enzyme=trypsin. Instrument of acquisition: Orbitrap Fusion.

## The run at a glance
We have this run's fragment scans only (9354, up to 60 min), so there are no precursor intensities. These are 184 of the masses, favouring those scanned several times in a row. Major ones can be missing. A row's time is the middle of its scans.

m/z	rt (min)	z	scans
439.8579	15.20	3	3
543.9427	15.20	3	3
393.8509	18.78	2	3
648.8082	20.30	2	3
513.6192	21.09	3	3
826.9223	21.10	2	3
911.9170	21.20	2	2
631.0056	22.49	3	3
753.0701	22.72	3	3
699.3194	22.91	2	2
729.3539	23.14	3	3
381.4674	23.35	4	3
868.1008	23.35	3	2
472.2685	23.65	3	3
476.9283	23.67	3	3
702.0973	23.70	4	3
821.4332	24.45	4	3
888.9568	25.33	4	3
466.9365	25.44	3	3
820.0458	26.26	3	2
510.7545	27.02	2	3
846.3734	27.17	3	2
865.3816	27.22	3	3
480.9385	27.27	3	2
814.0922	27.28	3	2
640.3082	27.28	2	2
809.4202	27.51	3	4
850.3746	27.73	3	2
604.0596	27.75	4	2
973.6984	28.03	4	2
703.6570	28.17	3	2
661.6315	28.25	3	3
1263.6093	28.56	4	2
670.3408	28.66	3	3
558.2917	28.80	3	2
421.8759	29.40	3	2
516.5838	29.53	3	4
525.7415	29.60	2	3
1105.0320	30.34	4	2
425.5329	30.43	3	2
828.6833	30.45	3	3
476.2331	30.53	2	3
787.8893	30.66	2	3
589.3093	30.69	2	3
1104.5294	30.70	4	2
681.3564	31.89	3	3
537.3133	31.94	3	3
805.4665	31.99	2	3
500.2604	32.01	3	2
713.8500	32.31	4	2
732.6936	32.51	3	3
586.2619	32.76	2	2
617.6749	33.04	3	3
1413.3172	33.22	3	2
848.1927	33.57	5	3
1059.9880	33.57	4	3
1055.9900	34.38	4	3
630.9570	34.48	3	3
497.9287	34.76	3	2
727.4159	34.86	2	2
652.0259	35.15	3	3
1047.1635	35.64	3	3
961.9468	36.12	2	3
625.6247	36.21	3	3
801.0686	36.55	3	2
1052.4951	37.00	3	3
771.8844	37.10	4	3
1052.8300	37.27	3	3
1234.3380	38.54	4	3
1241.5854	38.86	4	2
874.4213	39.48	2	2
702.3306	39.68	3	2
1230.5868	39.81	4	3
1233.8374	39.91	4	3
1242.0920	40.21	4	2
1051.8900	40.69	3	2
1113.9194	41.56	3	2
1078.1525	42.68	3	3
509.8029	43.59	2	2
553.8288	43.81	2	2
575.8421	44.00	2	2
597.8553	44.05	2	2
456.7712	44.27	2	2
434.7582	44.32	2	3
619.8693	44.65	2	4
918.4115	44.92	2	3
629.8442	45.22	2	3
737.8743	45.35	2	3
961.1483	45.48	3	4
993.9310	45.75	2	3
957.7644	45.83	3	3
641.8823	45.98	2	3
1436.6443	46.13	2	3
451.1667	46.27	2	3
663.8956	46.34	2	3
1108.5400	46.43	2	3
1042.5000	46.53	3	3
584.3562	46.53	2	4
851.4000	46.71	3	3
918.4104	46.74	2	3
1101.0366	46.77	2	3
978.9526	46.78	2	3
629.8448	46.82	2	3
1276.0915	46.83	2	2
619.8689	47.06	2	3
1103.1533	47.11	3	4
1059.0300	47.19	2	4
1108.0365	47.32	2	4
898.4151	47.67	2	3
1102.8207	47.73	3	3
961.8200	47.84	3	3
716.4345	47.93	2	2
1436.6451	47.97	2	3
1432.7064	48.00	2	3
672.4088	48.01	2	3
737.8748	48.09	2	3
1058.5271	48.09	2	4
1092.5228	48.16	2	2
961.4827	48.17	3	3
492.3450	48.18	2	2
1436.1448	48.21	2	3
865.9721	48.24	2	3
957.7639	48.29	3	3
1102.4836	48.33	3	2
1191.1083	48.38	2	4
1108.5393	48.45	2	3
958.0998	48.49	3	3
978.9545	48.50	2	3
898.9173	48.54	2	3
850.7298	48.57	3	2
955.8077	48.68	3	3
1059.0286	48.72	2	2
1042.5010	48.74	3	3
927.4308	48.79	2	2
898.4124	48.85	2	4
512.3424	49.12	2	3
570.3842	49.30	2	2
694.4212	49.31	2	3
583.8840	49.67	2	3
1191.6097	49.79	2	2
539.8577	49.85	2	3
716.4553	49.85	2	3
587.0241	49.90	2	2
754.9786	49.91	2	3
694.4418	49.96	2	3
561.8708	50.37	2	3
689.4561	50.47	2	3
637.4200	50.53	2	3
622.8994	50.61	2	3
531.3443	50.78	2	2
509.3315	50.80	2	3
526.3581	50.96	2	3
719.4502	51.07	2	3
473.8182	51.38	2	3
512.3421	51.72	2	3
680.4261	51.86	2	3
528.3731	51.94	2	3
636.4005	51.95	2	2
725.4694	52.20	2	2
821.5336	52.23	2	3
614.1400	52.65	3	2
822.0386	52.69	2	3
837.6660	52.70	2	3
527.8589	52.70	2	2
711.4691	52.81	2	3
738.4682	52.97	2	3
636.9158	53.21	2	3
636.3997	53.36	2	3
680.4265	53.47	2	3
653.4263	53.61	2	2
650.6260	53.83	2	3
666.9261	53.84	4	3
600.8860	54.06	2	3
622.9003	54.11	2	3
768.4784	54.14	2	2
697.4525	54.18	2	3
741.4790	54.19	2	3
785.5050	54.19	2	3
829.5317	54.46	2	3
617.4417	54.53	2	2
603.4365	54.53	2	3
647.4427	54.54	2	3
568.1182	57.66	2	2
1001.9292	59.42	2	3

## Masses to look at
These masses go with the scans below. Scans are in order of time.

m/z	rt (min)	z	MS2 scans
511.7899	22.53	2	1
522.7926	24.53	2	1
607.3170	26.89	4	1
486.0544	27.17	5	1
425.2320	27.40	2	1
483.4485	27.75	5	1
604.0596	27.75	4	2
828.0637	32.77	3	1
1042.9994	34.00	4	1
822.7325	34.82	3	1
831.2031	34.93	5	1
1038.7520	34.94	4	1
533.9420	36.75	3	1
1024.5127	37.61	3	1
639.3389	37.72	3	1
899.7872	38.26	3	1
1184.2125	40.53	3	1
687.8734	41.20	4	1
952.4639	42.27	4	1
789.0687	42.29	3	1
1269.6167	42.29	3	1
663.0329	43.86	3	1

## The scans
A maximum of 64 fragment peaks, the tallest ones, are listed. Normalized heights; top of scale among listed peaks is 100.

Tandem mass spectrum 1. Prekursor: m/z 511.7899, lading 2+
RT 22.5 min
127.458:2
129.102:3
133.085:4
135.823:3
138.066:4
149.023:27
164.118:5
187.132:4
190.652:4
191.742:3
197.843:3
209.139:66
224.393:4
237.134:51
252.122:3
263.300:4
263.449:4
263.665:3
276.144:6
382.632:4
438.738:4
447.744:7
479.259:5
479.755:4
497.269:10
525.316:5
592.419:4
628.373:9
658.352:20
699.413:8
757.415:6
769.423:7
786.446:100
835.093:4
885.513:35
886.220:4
Peak labels: y1-H2O 129.102; a2 209.139; b2 237.134; b8++ 438.738; y5 628.373; y6 699.413; y7-NH3 769.423; y7 786.446; y8 885.513
Plausible peptides:
1. HVSAPLRDK, probability 90%

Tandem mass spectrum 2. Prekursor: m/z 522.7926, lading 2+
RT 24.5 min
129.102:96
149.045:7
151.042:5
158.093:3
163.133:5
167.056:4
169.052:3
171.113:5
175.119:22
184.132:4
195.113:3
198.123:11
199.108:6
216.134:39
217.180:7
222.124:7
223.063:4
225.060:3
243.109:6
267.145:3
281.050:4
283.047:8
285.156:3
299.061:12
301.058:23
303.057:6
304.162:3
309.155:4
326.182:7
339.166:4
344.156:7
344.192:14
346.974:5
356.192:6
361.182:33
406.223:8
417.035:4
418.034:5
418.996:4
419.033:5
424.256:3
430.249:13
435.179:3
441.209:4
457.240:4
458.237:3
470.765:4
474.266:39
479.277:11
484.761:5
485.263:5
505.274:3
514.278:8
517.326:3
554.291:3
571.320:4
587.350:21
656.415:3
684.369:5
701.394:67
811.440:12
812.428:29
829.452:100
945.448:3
Peak labels: y1-NH3 158.093; int. IG 171.113; y1 175.119; b2-H2O 198.123; b2-NH3 199.108; b2 216.134; int. QN 243.109; y2 304.162; b3-H2O 326.182; y3-NH3 344.156; b3 344.192; int. QNL 356.192; y3 361.182; y7-H2O++ 406.223; b4-NH3 441.209; y4-NH3 457.240; b4 458.237; y8-NH3++ 470.765; y4 474.266; y8++ 479.277; prec-NH3++ 514.278; b5-NH3 554.291; b5 571.320; y5 587.350; y6-NH3 684.369; y6 701.394; y7-H2O 811.440; y7-NH3 812.428; y7 829.452
Plausible peptides:
1. SKQNLIGER, probability 99%

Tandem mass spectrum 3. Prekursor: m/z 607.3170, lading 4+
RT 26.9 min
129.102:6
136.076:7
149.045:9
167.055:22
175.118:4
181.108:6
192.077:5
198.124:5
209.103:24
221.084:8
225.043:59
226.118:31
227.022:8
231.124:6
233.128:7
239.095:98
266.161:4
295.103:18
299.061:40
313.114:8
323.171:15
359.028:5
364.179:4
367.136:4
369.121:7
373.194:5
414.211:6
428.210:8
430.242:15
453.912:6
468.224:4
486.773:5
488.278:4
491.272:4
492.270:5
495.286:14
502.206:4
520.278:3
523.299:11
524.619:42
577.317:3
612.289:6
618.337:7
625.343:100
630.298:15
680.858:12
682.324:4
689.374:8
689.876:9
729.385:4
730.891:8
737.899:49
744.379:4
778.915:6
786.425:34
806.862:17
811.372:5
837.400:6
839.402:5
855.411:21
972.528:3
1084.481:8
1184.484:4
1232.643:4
Peak labels: immonium Y 136.076; y1 175.118; int. PQ-CO 198.124; int. PQ 226.118; b2 266.161; int. PQP 323.171; b6++ 364.179; b7++ 428.210; b8-NH3++ 468.224; y9-NH3++ 486.773; y13+++ 492.270; y9++ 495.286; int. HNSY 502.206; y5 523.299; y14+++ 524.619; b5-H2O 612.289; y11++ 625.343; b5 630.298; y12-NH3++ 680.858; y12++ 689.374; y12++ M+1 689.876; y13-NH3++ 729.385; y13++ 737.899; y14++ 786.425; b7-H2O 837.400; b7 855.411; y9-NH3 972.528; y11-NH3 1232.643
Plausible peptides:
1. KHNSYPQPPQPYPAQR[Methyl]PPGPR, probability 85%
2. other, probability 15%

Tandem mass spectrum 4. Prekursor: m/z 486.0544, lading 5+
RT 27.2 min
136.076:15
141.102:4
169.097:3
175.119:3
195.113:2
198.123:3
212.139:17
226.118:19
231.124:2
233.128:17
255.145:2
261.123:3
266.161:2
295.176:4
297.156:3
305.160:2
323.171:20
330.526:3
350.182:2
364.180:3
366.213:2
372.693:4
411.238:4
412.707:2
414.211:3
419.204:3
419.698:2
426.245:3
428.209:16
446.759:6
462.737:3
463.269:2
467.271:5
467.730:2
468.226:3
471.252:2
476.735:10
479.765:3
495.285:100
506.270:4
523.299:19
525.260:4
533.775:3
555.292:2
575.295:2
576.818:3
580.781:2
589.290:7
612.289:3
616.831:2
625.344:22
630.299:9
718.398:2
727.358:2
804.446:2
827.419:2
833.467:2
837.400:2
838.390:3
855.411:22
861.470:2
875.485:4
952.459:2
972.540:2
Same neutral mass as scan 3, in a different charge state and at about the same time. The peaks in common include that scan's b5, b6++, b7, b7++, y1, y5, y9++ and y11++.
Peak labels: immonium Y 136.076; int. PA-CO 141.102; int. PA 169.097; y1 175.119; int. PP 195.113; int. PQ-CO 198.123; int. PQ 226.118; int. YP-CO 233.128; y2-NH3 255.145; int. YP 261.123; b2 266.161; int. PAQ 297.156; int. PQP 323.171; y9+++ 330.526; b6++ 364.180; y7++ 411.238; b7-H2O++ 419.204; b7-NH3++ 419.698; y4 426.245; b7++ 428.209; y8++ 446.759; int. PAQR[Methyl] 467.271; b8-H2O++ 467.730; b8-NH3++ 468.226; b8++ 476.735; y9++ 495.285; y5-NH3 506.270; y5 523.299; b9++ 525.260; y10++ 576.818; b10-NH3++ 580.781; b10++ 589.290; b5-H2O 612.289; y11-NH3++ 616.831; y11++ 625.344; b5 630.299; b6 727.358; y7-NH3 804.446; a7 827.419; b7-H2O 837.400; b7-NH3 838.390; b7 855.411; y8-NH3 875.485; b8 952.459; y9-NH3 972.540
Plausible peptides:
1. KHNSYPQPPQPYPAQR[Methyl]PPGPR, probability 85%
2. other, probability 15%

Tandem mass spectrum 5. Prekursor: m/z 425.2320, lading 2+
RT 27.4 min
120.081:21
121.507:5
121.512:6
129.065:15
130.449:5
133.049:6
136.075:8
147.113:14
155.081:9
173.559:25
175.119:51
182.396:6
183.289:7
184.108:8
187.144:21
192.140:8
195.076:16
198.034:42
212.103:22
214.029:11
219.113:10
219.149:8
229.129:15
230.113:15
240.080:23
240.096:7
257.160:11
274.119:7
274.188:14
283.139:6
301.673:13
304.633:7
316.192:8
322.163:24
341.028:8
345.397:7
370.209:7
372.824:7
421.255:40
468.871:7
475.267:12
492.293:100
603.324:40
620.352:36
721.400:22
Peak labels: immonium F 120.081; b2 129.065; y1 175.119; b3-H2O 212.103; int. AF 219.113; b3 230.113; y2-NH3 257.160; y2 274.188; y3 421.255; y4-NH3 475.267; y4 492.293; y5-NH3 603.324; y5 620.352; y6 721.400
Plausible peptides:
1. GATQAFVR, probability 99%

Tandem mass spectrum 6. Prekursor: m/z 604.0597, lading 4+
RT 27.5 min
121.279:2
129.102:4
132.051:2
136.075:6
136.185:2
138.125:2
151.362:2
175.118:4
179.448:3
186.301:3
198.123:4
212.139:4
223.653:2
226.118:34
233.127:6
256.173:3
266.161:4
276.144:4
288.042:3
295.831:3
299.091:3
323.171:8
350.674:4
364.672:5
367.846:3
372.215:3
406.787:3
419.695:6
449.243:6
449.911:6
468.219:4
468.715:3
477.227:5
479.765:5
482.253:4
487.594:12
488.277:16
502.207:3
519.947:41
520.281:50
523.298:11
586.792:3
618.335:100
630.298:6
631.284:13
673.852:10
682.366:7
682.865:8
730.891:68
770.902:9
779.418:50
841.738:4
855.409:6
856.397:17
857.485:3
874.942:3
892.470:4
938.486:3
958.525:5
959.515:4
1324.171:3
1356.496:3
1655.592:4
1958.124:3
Against scan 4, this peptide measures about 13.03 Da lighter. Shared peaks include that scan's b2, y1 and y5.
Peak labels: immonium Y 136.075; y1 175.118; int. PQ-CO 198.123; int. PQ 226.118; b2 266.161; int. PQP 323.171; b6++ 364.672; b7-H2O++ 419.695; b4 468.219; b8-NH3++ 468.715; b8++ 477.227; y9-NH3++ 479.765; y13+++ 487.594; y9++ 488.277; y14+++ 519.947; y14+++ M+1 520.281; y5 523.298; y11++ 618.335; b5 631.284; y12-NH3++ 673.852; y12++ 682.366; y12++ M+1 682.865; y13++ 730.891; y14-NH3++ 770.902; y14++ 779.418; b7 856.397; y9-NH3 958.525
Plausible peptides:
1. KHN[Deamidated]SYPQPPQPYPAQRPPGPR, probability 95%

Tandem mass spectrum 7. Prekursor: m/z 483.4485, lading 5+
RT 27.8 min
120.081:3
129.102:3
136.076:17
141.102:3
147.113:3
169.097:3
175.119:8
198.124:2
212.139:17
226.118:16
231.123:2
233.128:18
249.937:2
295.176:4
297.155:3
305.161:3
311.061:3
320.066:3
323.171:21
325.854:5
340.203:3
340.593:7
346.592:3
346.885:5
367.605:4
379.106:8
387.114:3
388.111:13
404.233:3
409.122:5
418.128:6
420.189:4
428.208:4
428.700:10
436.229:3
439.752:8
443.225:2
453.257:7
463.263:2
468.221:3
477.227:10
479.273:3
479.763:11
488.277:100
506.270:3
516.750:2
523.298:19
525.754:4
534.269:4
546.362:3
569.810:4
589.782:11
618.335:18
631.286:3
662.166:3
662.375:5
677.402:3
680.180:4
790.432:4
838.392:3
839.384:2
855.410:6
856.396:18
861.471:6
Same neutral mass as scan 6, at another charge and at about the same time. Shared peaks include that scan's b4, b5, b7, b8++, y1, y5, y9++ and y11++.
Peak labels: immonium Y 136.076; int. PA-CO 141.102; int. PA 169.097; y1 175.119; int. PQ-CO 198.124; int. PQ 226.118; int. PAQ 297.155; int. PQP 323.171; y9+++ 325.854; y6++ 340.203; y7++ 404.233; b7-NH3++ 420.189; b7++ 428.700; y8++ 439.752; int. PAQR 453.257; b4 468.221; b8++ 477.227; int. QRPP 479.273; y9-NH3++ 479.763; y9++ 488.277; y5-NH3 506.270; b9-H2O++ 516.750; y5 523.298; b9++ 525.754; y10++ 569.810; b10++ 589.782; y11++ 618.335; b5 631.286; y6-NH3 662.375; y7-NH3 790.432; b7 856.396; y8-NH3 861.471
Plausible peptides:
1. KHN[Deamidated]SYPQPPQPYPAQRPPGPR, probability 95%

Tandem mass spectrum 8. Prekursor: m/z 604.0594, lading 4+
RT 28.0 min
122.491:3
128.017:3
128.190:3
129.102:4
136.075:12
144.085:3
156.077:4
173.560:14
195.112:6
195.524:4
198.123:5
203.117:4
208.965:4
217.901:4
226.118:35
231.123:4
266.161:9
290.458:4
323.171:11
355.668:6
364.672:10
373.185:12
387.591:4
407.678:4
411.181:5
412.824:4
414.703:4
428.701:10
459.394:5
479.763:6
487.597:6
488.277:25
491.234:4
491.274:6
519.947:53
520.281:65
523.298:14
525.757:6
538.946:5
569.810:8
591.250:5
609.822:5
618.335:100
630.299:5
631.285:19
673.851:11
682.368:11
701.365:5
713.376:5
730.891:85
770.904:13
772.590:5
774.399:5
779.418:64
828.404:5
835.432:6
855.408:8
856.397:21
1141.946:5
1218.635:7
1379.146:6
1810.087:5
The same precursor as scan 6. Shared peaks include scan 6's y5, y9++, y11++, y12++, y13++, y13+++, y14++ and y14+++.
Peak labels: immonium Y 136.075; int. PP 195.112; int. PQ-CO 198.123; int. PQ 226.118; b2 266.161; int. PQP 323.171; b6-H2O++ 355.668; b6++ 364.672; b7++ 428.701; y9-NH3++ 479.763; y13+++ 487.597; y9++ 488.277; y14+++ 519.947; y14+++ M+1 520.281; y5 523.298; b9++ 525.757; y10++ 569.810; y11-NH3++ 609.822; y11++ 618.335; b5 631.285; y12-NH3++ 673.851; y12++ 682.368; int. PYPAQR 713.376; y13++ 730.891; y14-NH3++ 770.904; y14++ 779.418; a7 828.404; b7 856.397; y11-NH3 1218.635
Plausible peptides:
1. KHN[Deamidated]SYPQPPQPYPAQRPPGPR, probability 90%

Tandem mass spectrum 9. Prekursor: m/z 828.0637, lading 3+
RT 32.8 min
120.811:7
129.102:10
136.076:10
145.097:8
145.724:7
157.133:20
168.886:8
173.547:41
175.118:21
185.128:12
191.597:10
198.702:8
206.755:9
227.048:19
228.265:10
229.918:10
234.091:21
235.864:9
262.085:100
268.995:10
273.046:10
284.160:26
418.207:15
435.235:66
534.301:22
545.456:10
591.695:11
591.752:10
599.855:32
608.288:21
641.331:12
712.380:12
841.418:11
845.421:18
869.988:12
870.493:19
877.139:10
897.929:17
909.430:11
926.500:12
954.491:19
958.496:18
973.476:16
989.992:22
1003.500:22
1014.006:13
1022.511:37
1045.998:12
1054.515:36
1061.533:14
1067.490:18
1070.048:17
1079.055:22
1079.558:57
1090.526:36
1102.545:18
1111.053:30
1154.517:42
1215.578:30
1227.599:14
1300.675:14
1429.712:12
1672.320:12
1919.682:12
Peak labels: immonium Y 136.076; int. AL-CO 157.133; y1 175.118; int. AL 185.128; a2 234.091; b2 262.085; y3-NH3 418.207; y3 435.235; y4 534.301; b10++ 608.288; y7-CH4SO 845.421; y15++ 897.929; y7 909.430; b8 973.476; y17++ 989.992; y9-CH4SO 1003.500; y18-CH4SO++ 1022.511; y18-NH3++ 1045.998; y18++ 1054.515; y9 1067.490; y19-CH4SO++ 1079.055; y10-CH4SO 1090.526; y19-NH3++ 1102.545; y19++ 1111.053; y10 1154.517; b10 1215.578
Plausible peptides:
1. TC[Carbamidomethyl]LEALRENQISGTNNM[Oxidation]VPYR, probability 99%

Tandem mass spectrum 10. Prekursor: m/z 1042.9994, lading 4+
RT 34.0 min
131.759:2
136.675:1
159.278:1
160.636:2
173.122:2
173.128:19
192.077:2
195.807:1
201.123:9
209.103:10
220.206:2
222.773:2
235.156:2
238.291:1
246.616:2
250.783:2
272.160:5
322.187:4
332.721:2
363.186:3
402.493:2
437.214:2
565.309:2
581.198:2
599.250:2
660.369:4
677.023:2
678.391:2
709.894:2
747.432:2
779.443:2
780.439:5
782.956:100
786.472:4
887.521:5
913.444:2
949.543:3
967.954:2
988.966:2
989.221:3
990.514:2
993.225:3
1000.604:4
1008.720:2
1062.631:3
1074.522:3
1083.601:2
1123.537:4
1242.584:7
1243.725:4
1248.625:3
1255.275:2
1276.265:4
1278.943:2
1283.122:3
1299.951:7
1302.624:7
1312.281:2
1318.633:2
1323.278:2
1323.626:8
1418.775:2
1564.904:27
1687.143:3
Peak labels: a2 173.128; b2 201.123; b3 272.160; y3 363.186; y16++ 967.954; y9 990.514; y11 1242.584; y22++ 1283.122; y35+++ 1323.278
Plausible peptides:
1. TVAATNM[Oxidation]NETSSRSHAVFTIVFTQRC[Carbamidomethyl]HDQLTGLDSEK isolated at M+1, probability 55%
2. other, probability 45%

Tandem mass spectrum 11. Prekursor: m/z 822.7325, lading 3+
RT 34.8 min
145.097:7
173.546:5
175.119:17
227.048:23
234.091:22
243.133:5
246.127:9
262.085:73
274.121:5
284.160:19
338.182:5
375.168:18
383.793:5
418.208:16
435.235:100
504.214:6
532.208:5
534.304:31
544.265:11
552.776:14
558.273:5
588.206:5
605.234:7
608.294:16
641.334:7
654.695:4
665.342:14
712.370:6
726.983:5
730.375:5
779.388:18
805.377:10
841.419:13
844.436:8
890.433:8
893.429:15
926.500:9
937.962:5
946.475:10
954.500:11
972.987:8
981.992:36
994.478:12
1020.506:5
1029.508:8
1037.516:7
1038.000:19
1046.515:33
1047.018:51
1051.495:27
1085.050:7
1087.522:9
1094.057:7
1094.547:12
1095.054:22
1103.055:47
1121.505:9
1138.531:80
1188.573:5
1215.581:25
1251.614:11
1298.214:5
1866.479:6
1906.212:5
Relative to scan 9, this peptide measures about 15.99 Da lighter. The peaks in common include scan 9's b2, b10, b10++, y1, y3 and y4. Shifted by that mass, divided by the ion's charge: that scan's y7 to 893.429, y9 to 1051.495, y10 to 1138.531, y17++ to 981.992, y18++ to 1046.515.
Peak labels: y1 175.119; a2 234.091; int. LE 243.133; int. C[Carbamidomethyl]L-CO 246.127; b2 262.085; int. C[Carbamidomethyl]L 274.121; y2 338.182; b3 375.168; y3-NH3 418.208; y3 435.235; b4 504.214; y4 534.304; b9++ 544.265; b10++ 608.294; y5 665.342; y6 779.388; b7 844.436; y7 893.429; y16-NH3++ 937.962; y16++ 946.475; y17-H2O++ 972.987; y17++ 981.992; y8 994.478; y18-H2O++ 1037.516; y18-NH3++ 1038.000; y18++ 1046.515; y18++ M+1 1047.018; y9 1051.495; b9 1087.522; y19-H2O++ 1094.057; y19-NH3++ 1094.547; y19-NH3++ M+1 1095.054; y19++ 1103.055; y10-NH3 1121.505; y10 1138.531; b10 1215.581; y11 1251.614
Plausible peptides:
1. TC[Carbamidomethyl]LEALRENQISGTNNMVPYR, probability 99%

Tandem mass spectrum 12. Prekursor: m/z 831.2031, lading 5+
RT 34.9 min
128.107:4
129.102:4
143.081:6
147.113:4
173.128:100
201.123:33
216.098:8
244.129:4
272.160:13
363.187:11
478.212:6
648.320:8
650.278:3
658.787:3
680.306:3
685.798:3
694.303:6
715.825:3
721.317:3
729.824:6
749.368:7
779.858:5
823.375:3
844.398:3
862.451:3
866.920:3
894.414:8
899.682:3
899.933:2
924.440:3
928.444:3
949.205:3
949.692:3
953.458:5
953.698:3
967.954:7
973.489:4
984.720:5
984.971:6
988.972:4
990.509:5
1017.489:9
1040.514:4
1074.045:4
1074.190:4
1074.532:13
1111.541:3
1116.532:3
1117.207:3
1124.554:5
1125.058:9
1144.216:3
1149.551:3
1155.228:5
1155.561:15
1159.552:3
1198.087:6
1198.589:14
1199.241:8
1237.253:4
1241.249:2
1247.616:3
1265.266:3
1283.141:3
Peak labels: y1-H2O 129.102; int. AA 143.081; y1 147.113; a2 173.128; b2 201.123; int. TN 216.098; int. AAT 244.129; b3 272.160; y3 363.187; y4 478.212; y6 648.320; y7 749.368; y8 862.451; y15++ 894.414; y16++ 967.954; y9-NH3 973.489; y9 990.509; y17++ 1017.489; y27+++ 1040.514; y28+++ 1074.190; y28+++ M+1 1074.532; y29+++ 1117.207; y19++ 1124.554; y19++ M+1 1125.058; y30+++ 1155.228; y30+++ M+1 1155.561; y20++ 1198.087; y20++ M+1 1198.589; y21++ 1247.616; y22++ 1283.141
Plausible peptides:
1. TVAATNMNETSSRSHAVFTIVFTQRC[Carbamidomethyl]HDQLTGLDSEK, probability 99%

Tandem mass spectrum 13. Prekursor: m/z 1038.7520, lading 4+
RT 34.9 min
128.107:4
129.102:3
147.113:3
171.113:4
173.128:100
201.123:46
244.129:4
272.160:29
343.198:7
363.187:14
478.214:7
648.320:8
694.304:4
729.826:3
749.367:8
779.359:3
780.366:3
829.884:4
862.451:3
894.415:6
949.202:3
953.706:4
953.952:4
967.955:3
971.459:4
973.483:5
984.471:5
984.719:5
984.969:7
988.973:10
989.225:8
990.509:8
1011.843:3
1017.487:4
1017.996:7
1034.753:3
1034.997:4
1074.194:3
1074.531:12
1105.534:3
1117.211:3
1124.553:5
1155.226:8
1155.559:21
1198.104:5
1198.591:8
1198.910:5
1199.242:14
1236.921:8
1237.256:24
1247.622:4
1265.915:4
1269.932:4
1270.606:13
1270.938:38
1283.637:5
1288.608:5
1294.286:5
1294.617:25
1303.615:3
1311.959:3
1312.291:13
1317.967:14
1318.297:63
Same neutral mass as scan 12, in a different charge state and at about the same time. Shared peaks include scan 12's y15++, y16++, y17++, y19++, y21++, y28+++, y29+++ and y30+++.
Peak labels: y1-H2O 129.102; y1 147.113; int. VA 171.113; a2 173.128; b2 201.123; int. AAT 244.129; b3 272.160; b4 343.198; y3 363.187; y4 478.214; y6 648.320; y7 749.367; b16++ 829.884; y8 862.451; y15++ 894.415; y16++ 967.955; y9-NH3 973.483; y9 990.509; y17++ 1017.487; y17++ M+1 1017.996; y28+++ 1074.194; y28+++ M+1 1074.531; y10 1105.534; y29+++ 1117.211; y19++ 1124.553; y30+++ 1155.226; y30+++ M+1 1155.559; y31+++ 1198.910; y31+++ M+1 1199.242; y32+++ 1236.921; y32+++ M+1 1237.256; y21++ 1247.622; y33+++ 1270.606; y33+++ M+1 1270.938; y34+++ 1294.286; y35+++ 1317.967; y35+++ M+1 1318.297
Plausible peptides:
1. TVAATNMNETSSRSHAVFTIVFTQRC[Carbamidomethyl]HDQLTGLDSEK, probability 99%

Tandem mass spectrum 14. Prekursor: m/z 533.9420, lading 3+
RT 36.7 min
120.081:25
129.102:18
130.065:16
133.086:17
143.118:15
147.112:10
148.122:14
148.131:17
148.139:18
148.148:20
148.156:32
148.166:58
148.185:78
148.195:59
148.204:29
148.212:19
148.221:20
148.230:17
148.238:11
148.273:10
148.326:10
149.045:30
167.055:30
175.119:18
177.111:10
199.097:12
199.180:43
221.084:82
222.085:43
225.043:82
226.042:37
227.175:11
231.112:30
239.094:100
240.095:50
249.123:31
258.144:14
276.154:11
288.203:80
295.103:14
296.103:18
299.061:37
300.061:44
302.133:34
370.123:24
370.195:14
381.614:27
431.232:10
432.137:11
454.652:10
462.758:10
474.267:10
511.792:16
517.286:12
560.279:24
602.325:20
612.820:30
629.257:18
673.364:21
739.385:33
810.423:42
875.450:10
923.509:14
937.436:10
Peak labels: immonium F 120.081; y1 175.119; a2 249.123; y2 288.203; y6++ 370.195; y4 474.267; y9++ 511.792; y5 602.325; y11++ 612.820; y6 739.385; y7 810.423; y8 923.509
Plausible peptides:
1. EFVSDVIAHQADLR, probability 99%

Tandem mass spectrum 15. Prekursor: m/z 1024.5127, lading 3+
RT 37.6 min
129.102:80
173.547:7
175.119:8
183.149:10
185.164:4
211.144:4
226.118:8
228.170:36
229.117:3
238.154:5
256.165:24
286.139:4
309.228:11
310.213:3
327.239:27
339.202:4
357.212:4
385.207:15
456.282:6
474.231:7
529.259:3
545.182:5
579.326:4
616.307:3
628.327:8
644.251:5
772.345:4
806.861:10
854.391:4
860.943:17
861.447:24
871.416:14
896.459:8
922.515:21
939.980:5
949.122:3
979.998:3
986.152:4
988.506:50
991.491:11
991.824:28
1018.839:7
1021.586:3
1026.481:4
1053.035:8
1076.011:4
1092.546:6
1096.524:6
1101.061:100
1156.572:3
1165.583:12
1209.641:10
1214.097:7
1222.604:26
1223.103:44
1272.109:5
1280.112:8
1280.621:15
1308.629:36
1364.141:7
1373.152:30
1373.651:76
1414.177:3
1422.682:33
Peak labels: y1 175.119; b2-NH3 211.144; int. PQ 226.118; b2 228.170; int. VE 229.117; int. VEG 286.139; b3-H2O 309.228; b3-NH3 310.213; b3 327.239; int. KVE-H2O 339.202; int. KVE 357.212; b4 456.282; y5 579.326; b6 628.327; b8-NH3 854.391; y15++ 860.943; y15++ M+1 861.447; b8 871.416; y16++ 896.459; y8 922.515; y17++ 939.980; y18-NH3++ 979.998; y18++ 988.506; y27+++ 991.491; y27+++ M+1 991.824; prec-NH3+++ 1018.839; y9 1021.586; y20-NH3++ 1092.546; b10 1096.524; y20++ 1101.061; y21-H2O++ 1156.572; y21++ 1165.583; y11 1209.641; y22-NH3++ 1214.097; y22++ 1222.604; y22++ M+1 1223.103; y23++ 1280.112; b12 1280.621; y24++ 1308.629; y25-H2O++ 1364.141; y25++ 1373.152; y25++ M+1 1373.651; y26-NH3++ 1414.177; y26++ 1422.682
Plausible peptides:
1. VKVEGDNEPQPSAPREEGMVPFVFVGTR, probability 99%

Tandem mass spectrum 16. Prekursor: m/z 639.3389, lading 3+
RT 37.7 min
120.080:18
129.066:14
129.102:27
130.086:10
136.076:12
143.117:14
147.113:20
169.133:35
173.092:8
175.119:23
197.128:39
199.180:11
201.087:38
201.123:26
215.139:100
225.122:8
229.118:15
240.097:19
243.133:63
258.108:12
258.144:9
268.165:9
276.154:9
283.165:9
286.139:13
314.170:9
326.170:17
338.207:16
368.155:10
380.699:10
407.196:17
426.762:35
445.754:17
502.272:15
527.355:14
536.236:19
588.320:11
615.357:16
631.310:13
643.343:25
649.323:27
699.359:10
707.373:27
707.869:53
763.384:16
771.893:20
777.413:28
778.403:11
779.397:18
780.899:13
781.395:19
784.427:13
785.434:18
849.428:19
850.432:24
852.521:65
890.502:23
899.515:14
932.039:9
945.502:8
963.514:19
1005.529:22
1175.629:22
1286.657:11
Peak labels: y1-H2O 129.102; y1-NH3 130.086; y1 147.113; int. ID-CO 201.123; a2 215.139; b2-H2O 225.122; int. ID 229.118; int. EQ-H2O 240.097; b2 243.133; int. EQ 258.108; y2-H2O 258.144; y2 276.154; int. GID 286.139; b3-H2O 338.207; y6-NH3++ 380.699; y3 407.196; y7++ 445.754; int. KLEM 502.272; y4 536.236; y10++ 588.320; y5-H2O 631.310; y11-H2O++ 643.343; y5 649.323; y12-H2O++ 707.373; y12-NH3++ 707.869; y13-H2O++ 771.893; y6 777.413; y13++ 780.899; y13++ M+1 781.395; y7 890.502; y8 1005.529; y10 1175.629; y11-NH3 1286.657
Plausible peptides:
1. ELLEQQGIDIKLEMEK, probability 99%

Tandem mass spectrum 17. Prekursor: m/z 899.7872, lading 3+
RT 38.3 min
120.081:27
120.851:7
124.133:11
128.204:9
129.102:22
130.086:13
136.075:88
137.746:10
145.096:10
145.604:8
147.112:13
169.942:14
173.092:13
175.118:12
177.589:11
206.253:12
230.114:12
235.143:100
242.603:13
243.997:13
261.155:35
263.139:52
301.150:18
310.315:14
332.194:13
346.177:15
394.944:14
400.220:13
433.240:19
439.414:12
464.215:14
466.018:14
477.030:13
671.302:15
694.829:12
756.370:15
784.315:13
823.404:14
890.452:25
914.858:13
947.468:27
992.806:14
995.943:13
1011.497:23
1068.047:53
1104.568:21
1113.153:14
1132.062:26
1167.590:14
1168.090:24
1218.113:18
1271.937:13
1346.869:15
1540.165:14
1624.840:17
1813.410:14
Peak labels: immonium F 120.081; y1-H2O 129.102; y1-NH3 130.086; immonium Y 136.075; int. TA-CO 145.096; y1 147.112; int. TA 173.092; int. TAG 230.114; a2 235.143; y2 261.155; b2 263.139; int. TAGA 301.150; y3 332.194; b3-H2O 346.177; y4 433.240; y18++ 1011.497; y19++ 1068.047; y21++ 1132.062; y22++ 1167.590; y22++ M+1 1168.090; y23++ 1218.113
Plausible peptides:
1. VYTAGALADVQMRPAANSLM[Carbamidomethyl]FTANK, probability 30%
2. other, probability 70%

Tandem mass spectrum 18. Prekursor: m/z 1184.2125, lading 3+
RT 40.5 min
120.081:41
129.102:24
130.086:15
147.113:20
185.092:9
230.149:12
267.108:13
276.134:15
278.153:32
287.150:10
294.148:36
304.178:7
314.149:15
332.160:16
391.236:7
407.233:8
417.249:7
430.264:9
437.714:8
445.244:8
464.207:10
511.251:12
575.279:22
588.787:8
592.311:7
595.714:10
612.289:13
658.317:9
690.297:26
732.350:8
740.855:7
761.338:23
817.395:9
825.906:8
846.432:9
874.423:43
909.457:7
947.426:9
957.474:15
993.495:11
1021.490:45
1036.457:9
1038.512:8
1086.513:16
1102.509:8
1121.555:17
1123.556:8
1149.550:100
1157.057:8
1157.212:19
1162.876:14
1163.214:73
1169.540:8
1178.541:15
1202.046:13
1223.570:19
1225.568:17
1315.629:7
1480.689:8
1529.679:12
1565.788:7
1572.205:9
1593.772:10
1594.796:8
Peak labels: immonium F 120.081; y1-H2O 129.102; y1-NH3 130.086; y1 147.113; int. PS 185.092; int. HE 267.108; int. FQ 276.134; y2 278.153; b2-NH3 287.150; b2 304.178; int. PSF-H2O 314.149; int. PSF 332.160; y3 391.236; b7++ 437.714; int. PSFL 445.244; b3 464.207; b8++ 511.251; b9++ 575.279; y5 592.311; y10++ 612.289; b11-H2O++ 658.317; b5 690.297; b12++ 740.855; b6 761.338; b14-NH3++ 817.395; b14++ 825.906; a7 846.432; b7 874.423; y8 957.474; a8 993.495; b8 1021.490; y9 1086.513; a9 1121.555; b9 1149.550; prec-CH4SO+++ 1162.876; prec-NH3+++ 1178.541; y10 1223.570; b11-H2O 1315.629; b12 1480.689; a13 1565.788; b13 1593.772
Plausible peptides:
1. FRC[Carbamidomethyl]PEALFQPSFLGM[Oxidation]EAC[Carbamidomethyl]GIHETTYNSIMK, probability 98%

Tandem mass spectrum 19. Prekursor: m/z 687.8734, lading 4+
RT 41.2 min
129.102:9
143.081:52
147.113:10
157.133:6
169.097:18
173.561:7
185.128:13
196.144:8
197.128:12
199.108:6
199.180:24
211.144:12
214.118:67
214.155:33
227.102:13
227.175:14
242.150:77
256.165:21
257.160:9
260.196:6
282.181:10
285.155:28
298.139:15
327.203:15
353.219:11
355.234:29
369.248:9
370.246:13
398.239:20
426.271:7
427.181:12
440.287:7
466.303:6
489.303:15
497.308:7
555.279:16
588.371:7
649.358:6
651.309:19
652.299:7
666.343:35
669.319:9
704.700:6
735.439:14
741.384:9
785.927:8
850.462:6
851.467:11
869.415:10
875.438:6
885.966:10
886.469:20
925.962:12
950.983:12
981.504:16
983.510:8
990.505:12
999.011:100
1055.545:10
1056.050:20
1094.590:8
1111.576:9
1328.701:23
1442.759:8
Peak labels: y1-H2O 129.102; b2 143.081; y1 147.113; int. AL-CO 157.133; int. AL 185.128; int. PE-CO 199.108; int. LL-CO 199.180; int. IP 211.144; b3 214.118; int. LQ-CO 214.155; int. PE 227.102; int. LL 227.175; int. LQ 242.150; int. AAL 256.165; a4 257.160; y2 260.196; b4 285.155; int. PEA 298.139; int. AAAL 327.203; int. LLQ 355.234; int. AALL 369.248; y3-H2O 370.246; b5 398.239; int. ALLQ 426.271; int. PEAE 427.181; y4 489.303; int. PEAEK 555.279; y5 588.371; y17+++ 666.343; int. PEAEKN 669.319; y6 735.439; y13++ 785.927; y7 850.462; y15++ 885.966; y15++ M+1 886.469; y8 981.504; y17-NH3++ 990.505; y17++ 999.011; y18++ 1055.545; y18++ M+1 1056.050; y9 1094.590; y11 1328.701
Plausible peptides:
1. AAAALLQIPEAEKNPHLMDFVTQIK, probability 99%

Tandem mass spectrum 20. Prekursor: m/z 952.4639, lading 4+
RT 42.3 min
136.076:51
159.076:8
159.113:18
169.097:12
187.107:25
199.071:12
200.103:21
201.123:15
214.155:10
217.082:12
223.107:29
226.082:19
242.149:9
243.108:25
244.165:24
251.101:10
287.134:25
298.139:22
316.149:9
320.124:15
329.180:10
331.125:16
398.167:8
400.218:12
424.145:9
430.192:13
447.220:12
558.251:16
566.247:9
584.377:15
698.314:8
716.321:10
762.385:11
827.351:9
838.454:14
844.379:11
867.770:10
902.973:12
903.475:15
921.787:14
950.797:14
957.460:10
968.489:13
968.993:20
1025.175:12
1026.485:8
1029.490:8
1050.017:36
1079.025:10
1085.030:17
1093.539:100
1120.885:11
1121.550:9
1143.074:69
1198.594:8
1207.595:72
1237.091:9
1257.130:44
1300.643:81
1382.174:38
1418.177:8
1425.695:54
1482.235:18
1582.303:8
Peak labels: immonium Y 136.076; int. SA 159.076; a2 159.113; b2-H2O 169.097; b2 187.107; int. SE-H2O 199.071; int. AQ 200.103; int. LS 201.123; int. QL-CO 214.155; int. SE 217.082; int. SY-CO 223.107; int. QL 242.149; int. NQ 243.108; y2 244.165; int. SY 251.101; int. QSA 287.134; b3-H2O 298.139; b3 316.149; int. QLS 329.180; int. SEN 331.125; int. SAQL 400.218; b4 430.192; b5 558.251; y5 584.377; b7-H2O 698.314; b7 716.321; y18+++ 762.385; b8-NH3 827.351; y13++ 838.454; b8 844.379; y14++ 902.973; y14++ M+1 903.475; y22+++ 921.787; y23+++ 950.797; b9 957.460; y15++ 968.489; y15++ M+1 968.993; b10-H2O 1026.485; y16++ 1050.017; y17-NH3++ 1085.030; y17++ 1093.539; y18++ 1143.074; y19-H2O++ 1198.594; y19++ 1207.595; y20++ 1257.130; y21++ 1300.643; y22++ 1382.174; y23++ 1425.695; y24++ 1482.235
Plausible peptides:
1. VSENQSAQLSYSVEVSYMEIYC[Carbamidomethyl]ERVRDLLNPK, probability 99%

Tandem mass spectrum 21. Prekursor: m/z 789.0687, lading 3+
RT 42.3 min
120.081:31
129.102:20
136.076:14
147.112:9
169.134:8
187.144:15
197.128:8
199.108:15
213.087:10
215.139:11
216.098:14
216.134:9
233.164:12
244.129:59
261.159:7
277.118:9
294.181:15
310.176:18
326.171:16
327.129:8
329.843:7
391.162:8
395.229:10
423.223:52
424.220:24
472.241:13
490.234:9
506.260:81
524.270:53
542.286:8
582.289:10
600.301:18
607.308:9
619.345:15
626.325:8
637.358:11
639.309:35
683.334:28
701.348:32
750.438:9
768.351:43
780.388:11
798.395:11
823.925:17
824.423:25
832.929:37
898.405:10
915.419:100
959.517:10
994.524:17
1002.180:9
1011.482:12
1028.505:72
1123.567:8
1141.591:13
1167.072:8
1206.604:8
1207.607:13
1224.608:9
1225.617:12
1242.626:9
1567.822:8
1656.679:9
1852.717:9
Peak labels: immonium F 120.081; y1-H2O 129.102; immonium Y 136.076; y1 147.112; int. PV-CO 169.134; int. TI-CO 187.144; int. PV 197.128; int. TP 199.108; int. TI 215.139; int. NT 216.098; a3 216.134; int. IF-CO 233.164; b3 244.129; int. IF 261.159; int. FE 277.118; int. PPV 294.181; y2 310.176; int. PVE 326.171; int. FEN 391.162; int. TPPV 395.229; int. PPVE 423.223; y3 424.220; b5 472.241; int. PPVET 524.270; b7-H2O 582.289; b7 600.301; int. PPVETI 637.358; y5 639.309; b8-H2O 683.334; b8 701.348; y6 768.351; b9-H2O 780.388; b9 798.395; y14-H2O++ 823.925; y14-NH3++ 824.423; y14++ 832.929; y7-NH3 898.405; y7 915.419; b11 994.524; y8-NH3 1011.482; y8 1028.505; b12 1123.567; y9 1141.591; b13-H2O 1206.604; b13 1224.608; y10-NH3 1225.617; y10 1242.626; y13 1567.822
Plausible peptides:
1. SGVLDGATPPVETIIFENTNYK, probability 99%

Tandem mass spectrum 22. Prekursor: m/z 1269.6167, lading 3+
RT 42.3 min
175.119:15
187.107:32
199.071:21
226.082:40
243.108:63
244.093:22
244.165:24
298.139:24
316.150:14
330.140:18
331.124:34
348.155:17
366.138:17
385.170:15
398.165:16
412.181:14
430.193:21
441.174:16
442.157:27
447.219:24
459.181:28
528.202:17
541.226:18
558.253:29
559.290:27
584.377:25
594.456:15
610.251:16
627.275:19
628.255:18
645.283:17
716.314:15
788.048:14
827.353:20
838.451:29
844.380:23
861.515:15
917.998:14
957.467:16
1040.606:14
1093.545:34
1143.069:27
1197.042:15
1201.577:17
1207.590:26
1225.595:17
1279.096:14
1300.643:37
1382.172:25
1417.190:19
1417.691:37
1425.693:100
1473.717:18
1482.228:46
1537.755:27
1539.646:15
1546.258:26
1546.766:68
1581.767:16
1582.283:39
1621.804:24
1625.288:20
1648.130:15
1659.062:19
Same neutral mass as scan 20, at another charge and at about the same time. The peaks in common include scan 20's y13++, y17++, y18++, y19++, y21++, y22++, y23++ and y24++.
Peak labels: b2 187.107; int. EN-H2O 226.082; int. NQ 243.108; int. EN 244.093; y2 244.165; b3-H2O 298.139; b3 316.150; int. NQS 330.140; int. SEN 331.124; b4-H2O 412.181; b4 430.193; int. SENQ 459.181; b5-NH3 541.226; b5 558.253; y5 584.377; b6-H2O 627.275; b6-NH3 628.255; b6 645.283; b7 716.314; b8-NH3 827.353; y13++ 838.451; b8 844.380; b9 957.467; y17++ 1093.545; y18++ 1143.069; y19++ 1207.590; y21++ 1300.643; y22++ 1382.172; y23-NH3++ 1417.190; y23-NH3++ M+1 1417.691; y23++ 1425.693; y24-NH3++ 1473.717; y24++ 1482.228; y25-NH3++ 1537.755; y25++ 1546.258; y25++ M+1 1546.766; y26++ 1581.767; y27++ 1625.288
Plausible peptides:
1. VSENQSAQLSYSVEVSYMEIYC[Carbamidomethyl]ERVRDLLNPK, probability 99%

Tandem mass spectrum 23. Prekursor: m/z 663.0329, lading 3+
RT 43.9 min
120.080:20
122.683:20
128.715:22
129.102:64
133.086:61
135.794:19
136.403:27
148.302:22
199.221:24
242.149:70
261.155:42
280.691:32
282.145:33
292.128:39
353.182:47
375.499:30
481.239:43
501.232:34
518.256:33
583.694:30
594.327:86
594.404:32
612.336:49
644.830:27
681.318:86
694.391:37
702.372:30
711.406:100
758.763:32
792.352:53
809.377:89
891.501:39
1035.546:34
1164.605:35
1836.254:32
Peak labels: y1-H2O 129.102; int. QL 242.149; y2 261.155; b3-H2O 282.145; int. QY 292.128; b4-H2O 353.182; b5-H2O 481.239; y4-NH3 501.232; y4 518.256; b6-H2O 594.327; b6 612.336; y5 681.318; b7 711.406; y6-NH3 792.352; y6 809.377; y8 1035.546
Plausible peptides:
1. EGLAQLVIQLIQYQENK, probability 90%

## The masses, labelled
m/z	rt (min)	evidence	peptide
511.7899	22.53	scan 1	HVSAPLRDK
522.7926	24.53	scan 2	SKQNLIGER
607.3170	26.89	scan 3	KHNSYPQPPQPYPAQR[Methyl]PPGPR
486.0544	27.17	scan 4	KHNSYPQPPQPYPAQR[Methyl]PPGPR
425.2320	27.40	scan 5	GATQAFVR
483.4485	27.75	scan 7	KHN[Deamidated]SYPQPPQPYPAQRPPGPR
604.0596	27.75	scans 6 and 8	KHN[Deamidated]SYPQPPQPYPAQRPPGPR
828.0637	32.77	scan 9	TC[Carbamidomethyl]LEALRENQISGTNNM[Oxidation]VPYR
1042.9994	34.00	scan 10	TVAATNM[Oxidation]NETSSRSHAVFTIVFTQRC[Carbamidomethyl]HDQLTGLDSEK isolated at M+1 (uncertain)
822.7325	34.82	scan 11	TC[Carbamidomethyl]LEALRENQISGTNNMVPYR
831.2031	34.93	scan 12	TVAATNMNETSSRSHAVFTIVFTQRC[Carbamidomethyl]HDQLTGLDSEK
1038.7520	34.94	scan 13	TVAATNMNETSSRSHAVFTIVFTQRC[Carbamidomethyl]HDQLTGLDSEK
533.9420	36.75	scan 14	EFVSDVIAHQADLR
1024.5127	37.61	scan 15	VKVEGDNEPQPSAPREEGMVPFVFVGTR
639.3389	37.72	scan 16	ELLEQQGIDIKLEMEK
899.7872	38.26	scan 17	VYTAGALADVQMRPAANSLM[Carbamidomethyl]FTANK (only a guess)
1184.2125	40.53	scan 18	FRC[Carbamidomethyl]PEALFQPSFLGM[Oxidation]EAC[Carbamidomethyl]GIHETTYNSIMK
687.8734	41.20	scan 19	AAAALLQIPEAEKNPHLMDFVTQIK
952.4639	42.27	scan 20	VSENQSAQLSYSVEVSYMEIYC[Carbamidomethyl]ERVRDLLNPK
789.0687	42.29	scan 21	SGVLDGATPPVETIIFENTNYK
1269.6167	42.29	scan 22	VSENQSAQLSYSVEVSYMEIYC[Carbamidomethyl]ERVRDLLNPK
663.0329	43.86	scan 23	EGLAQLVIQLIQYQENK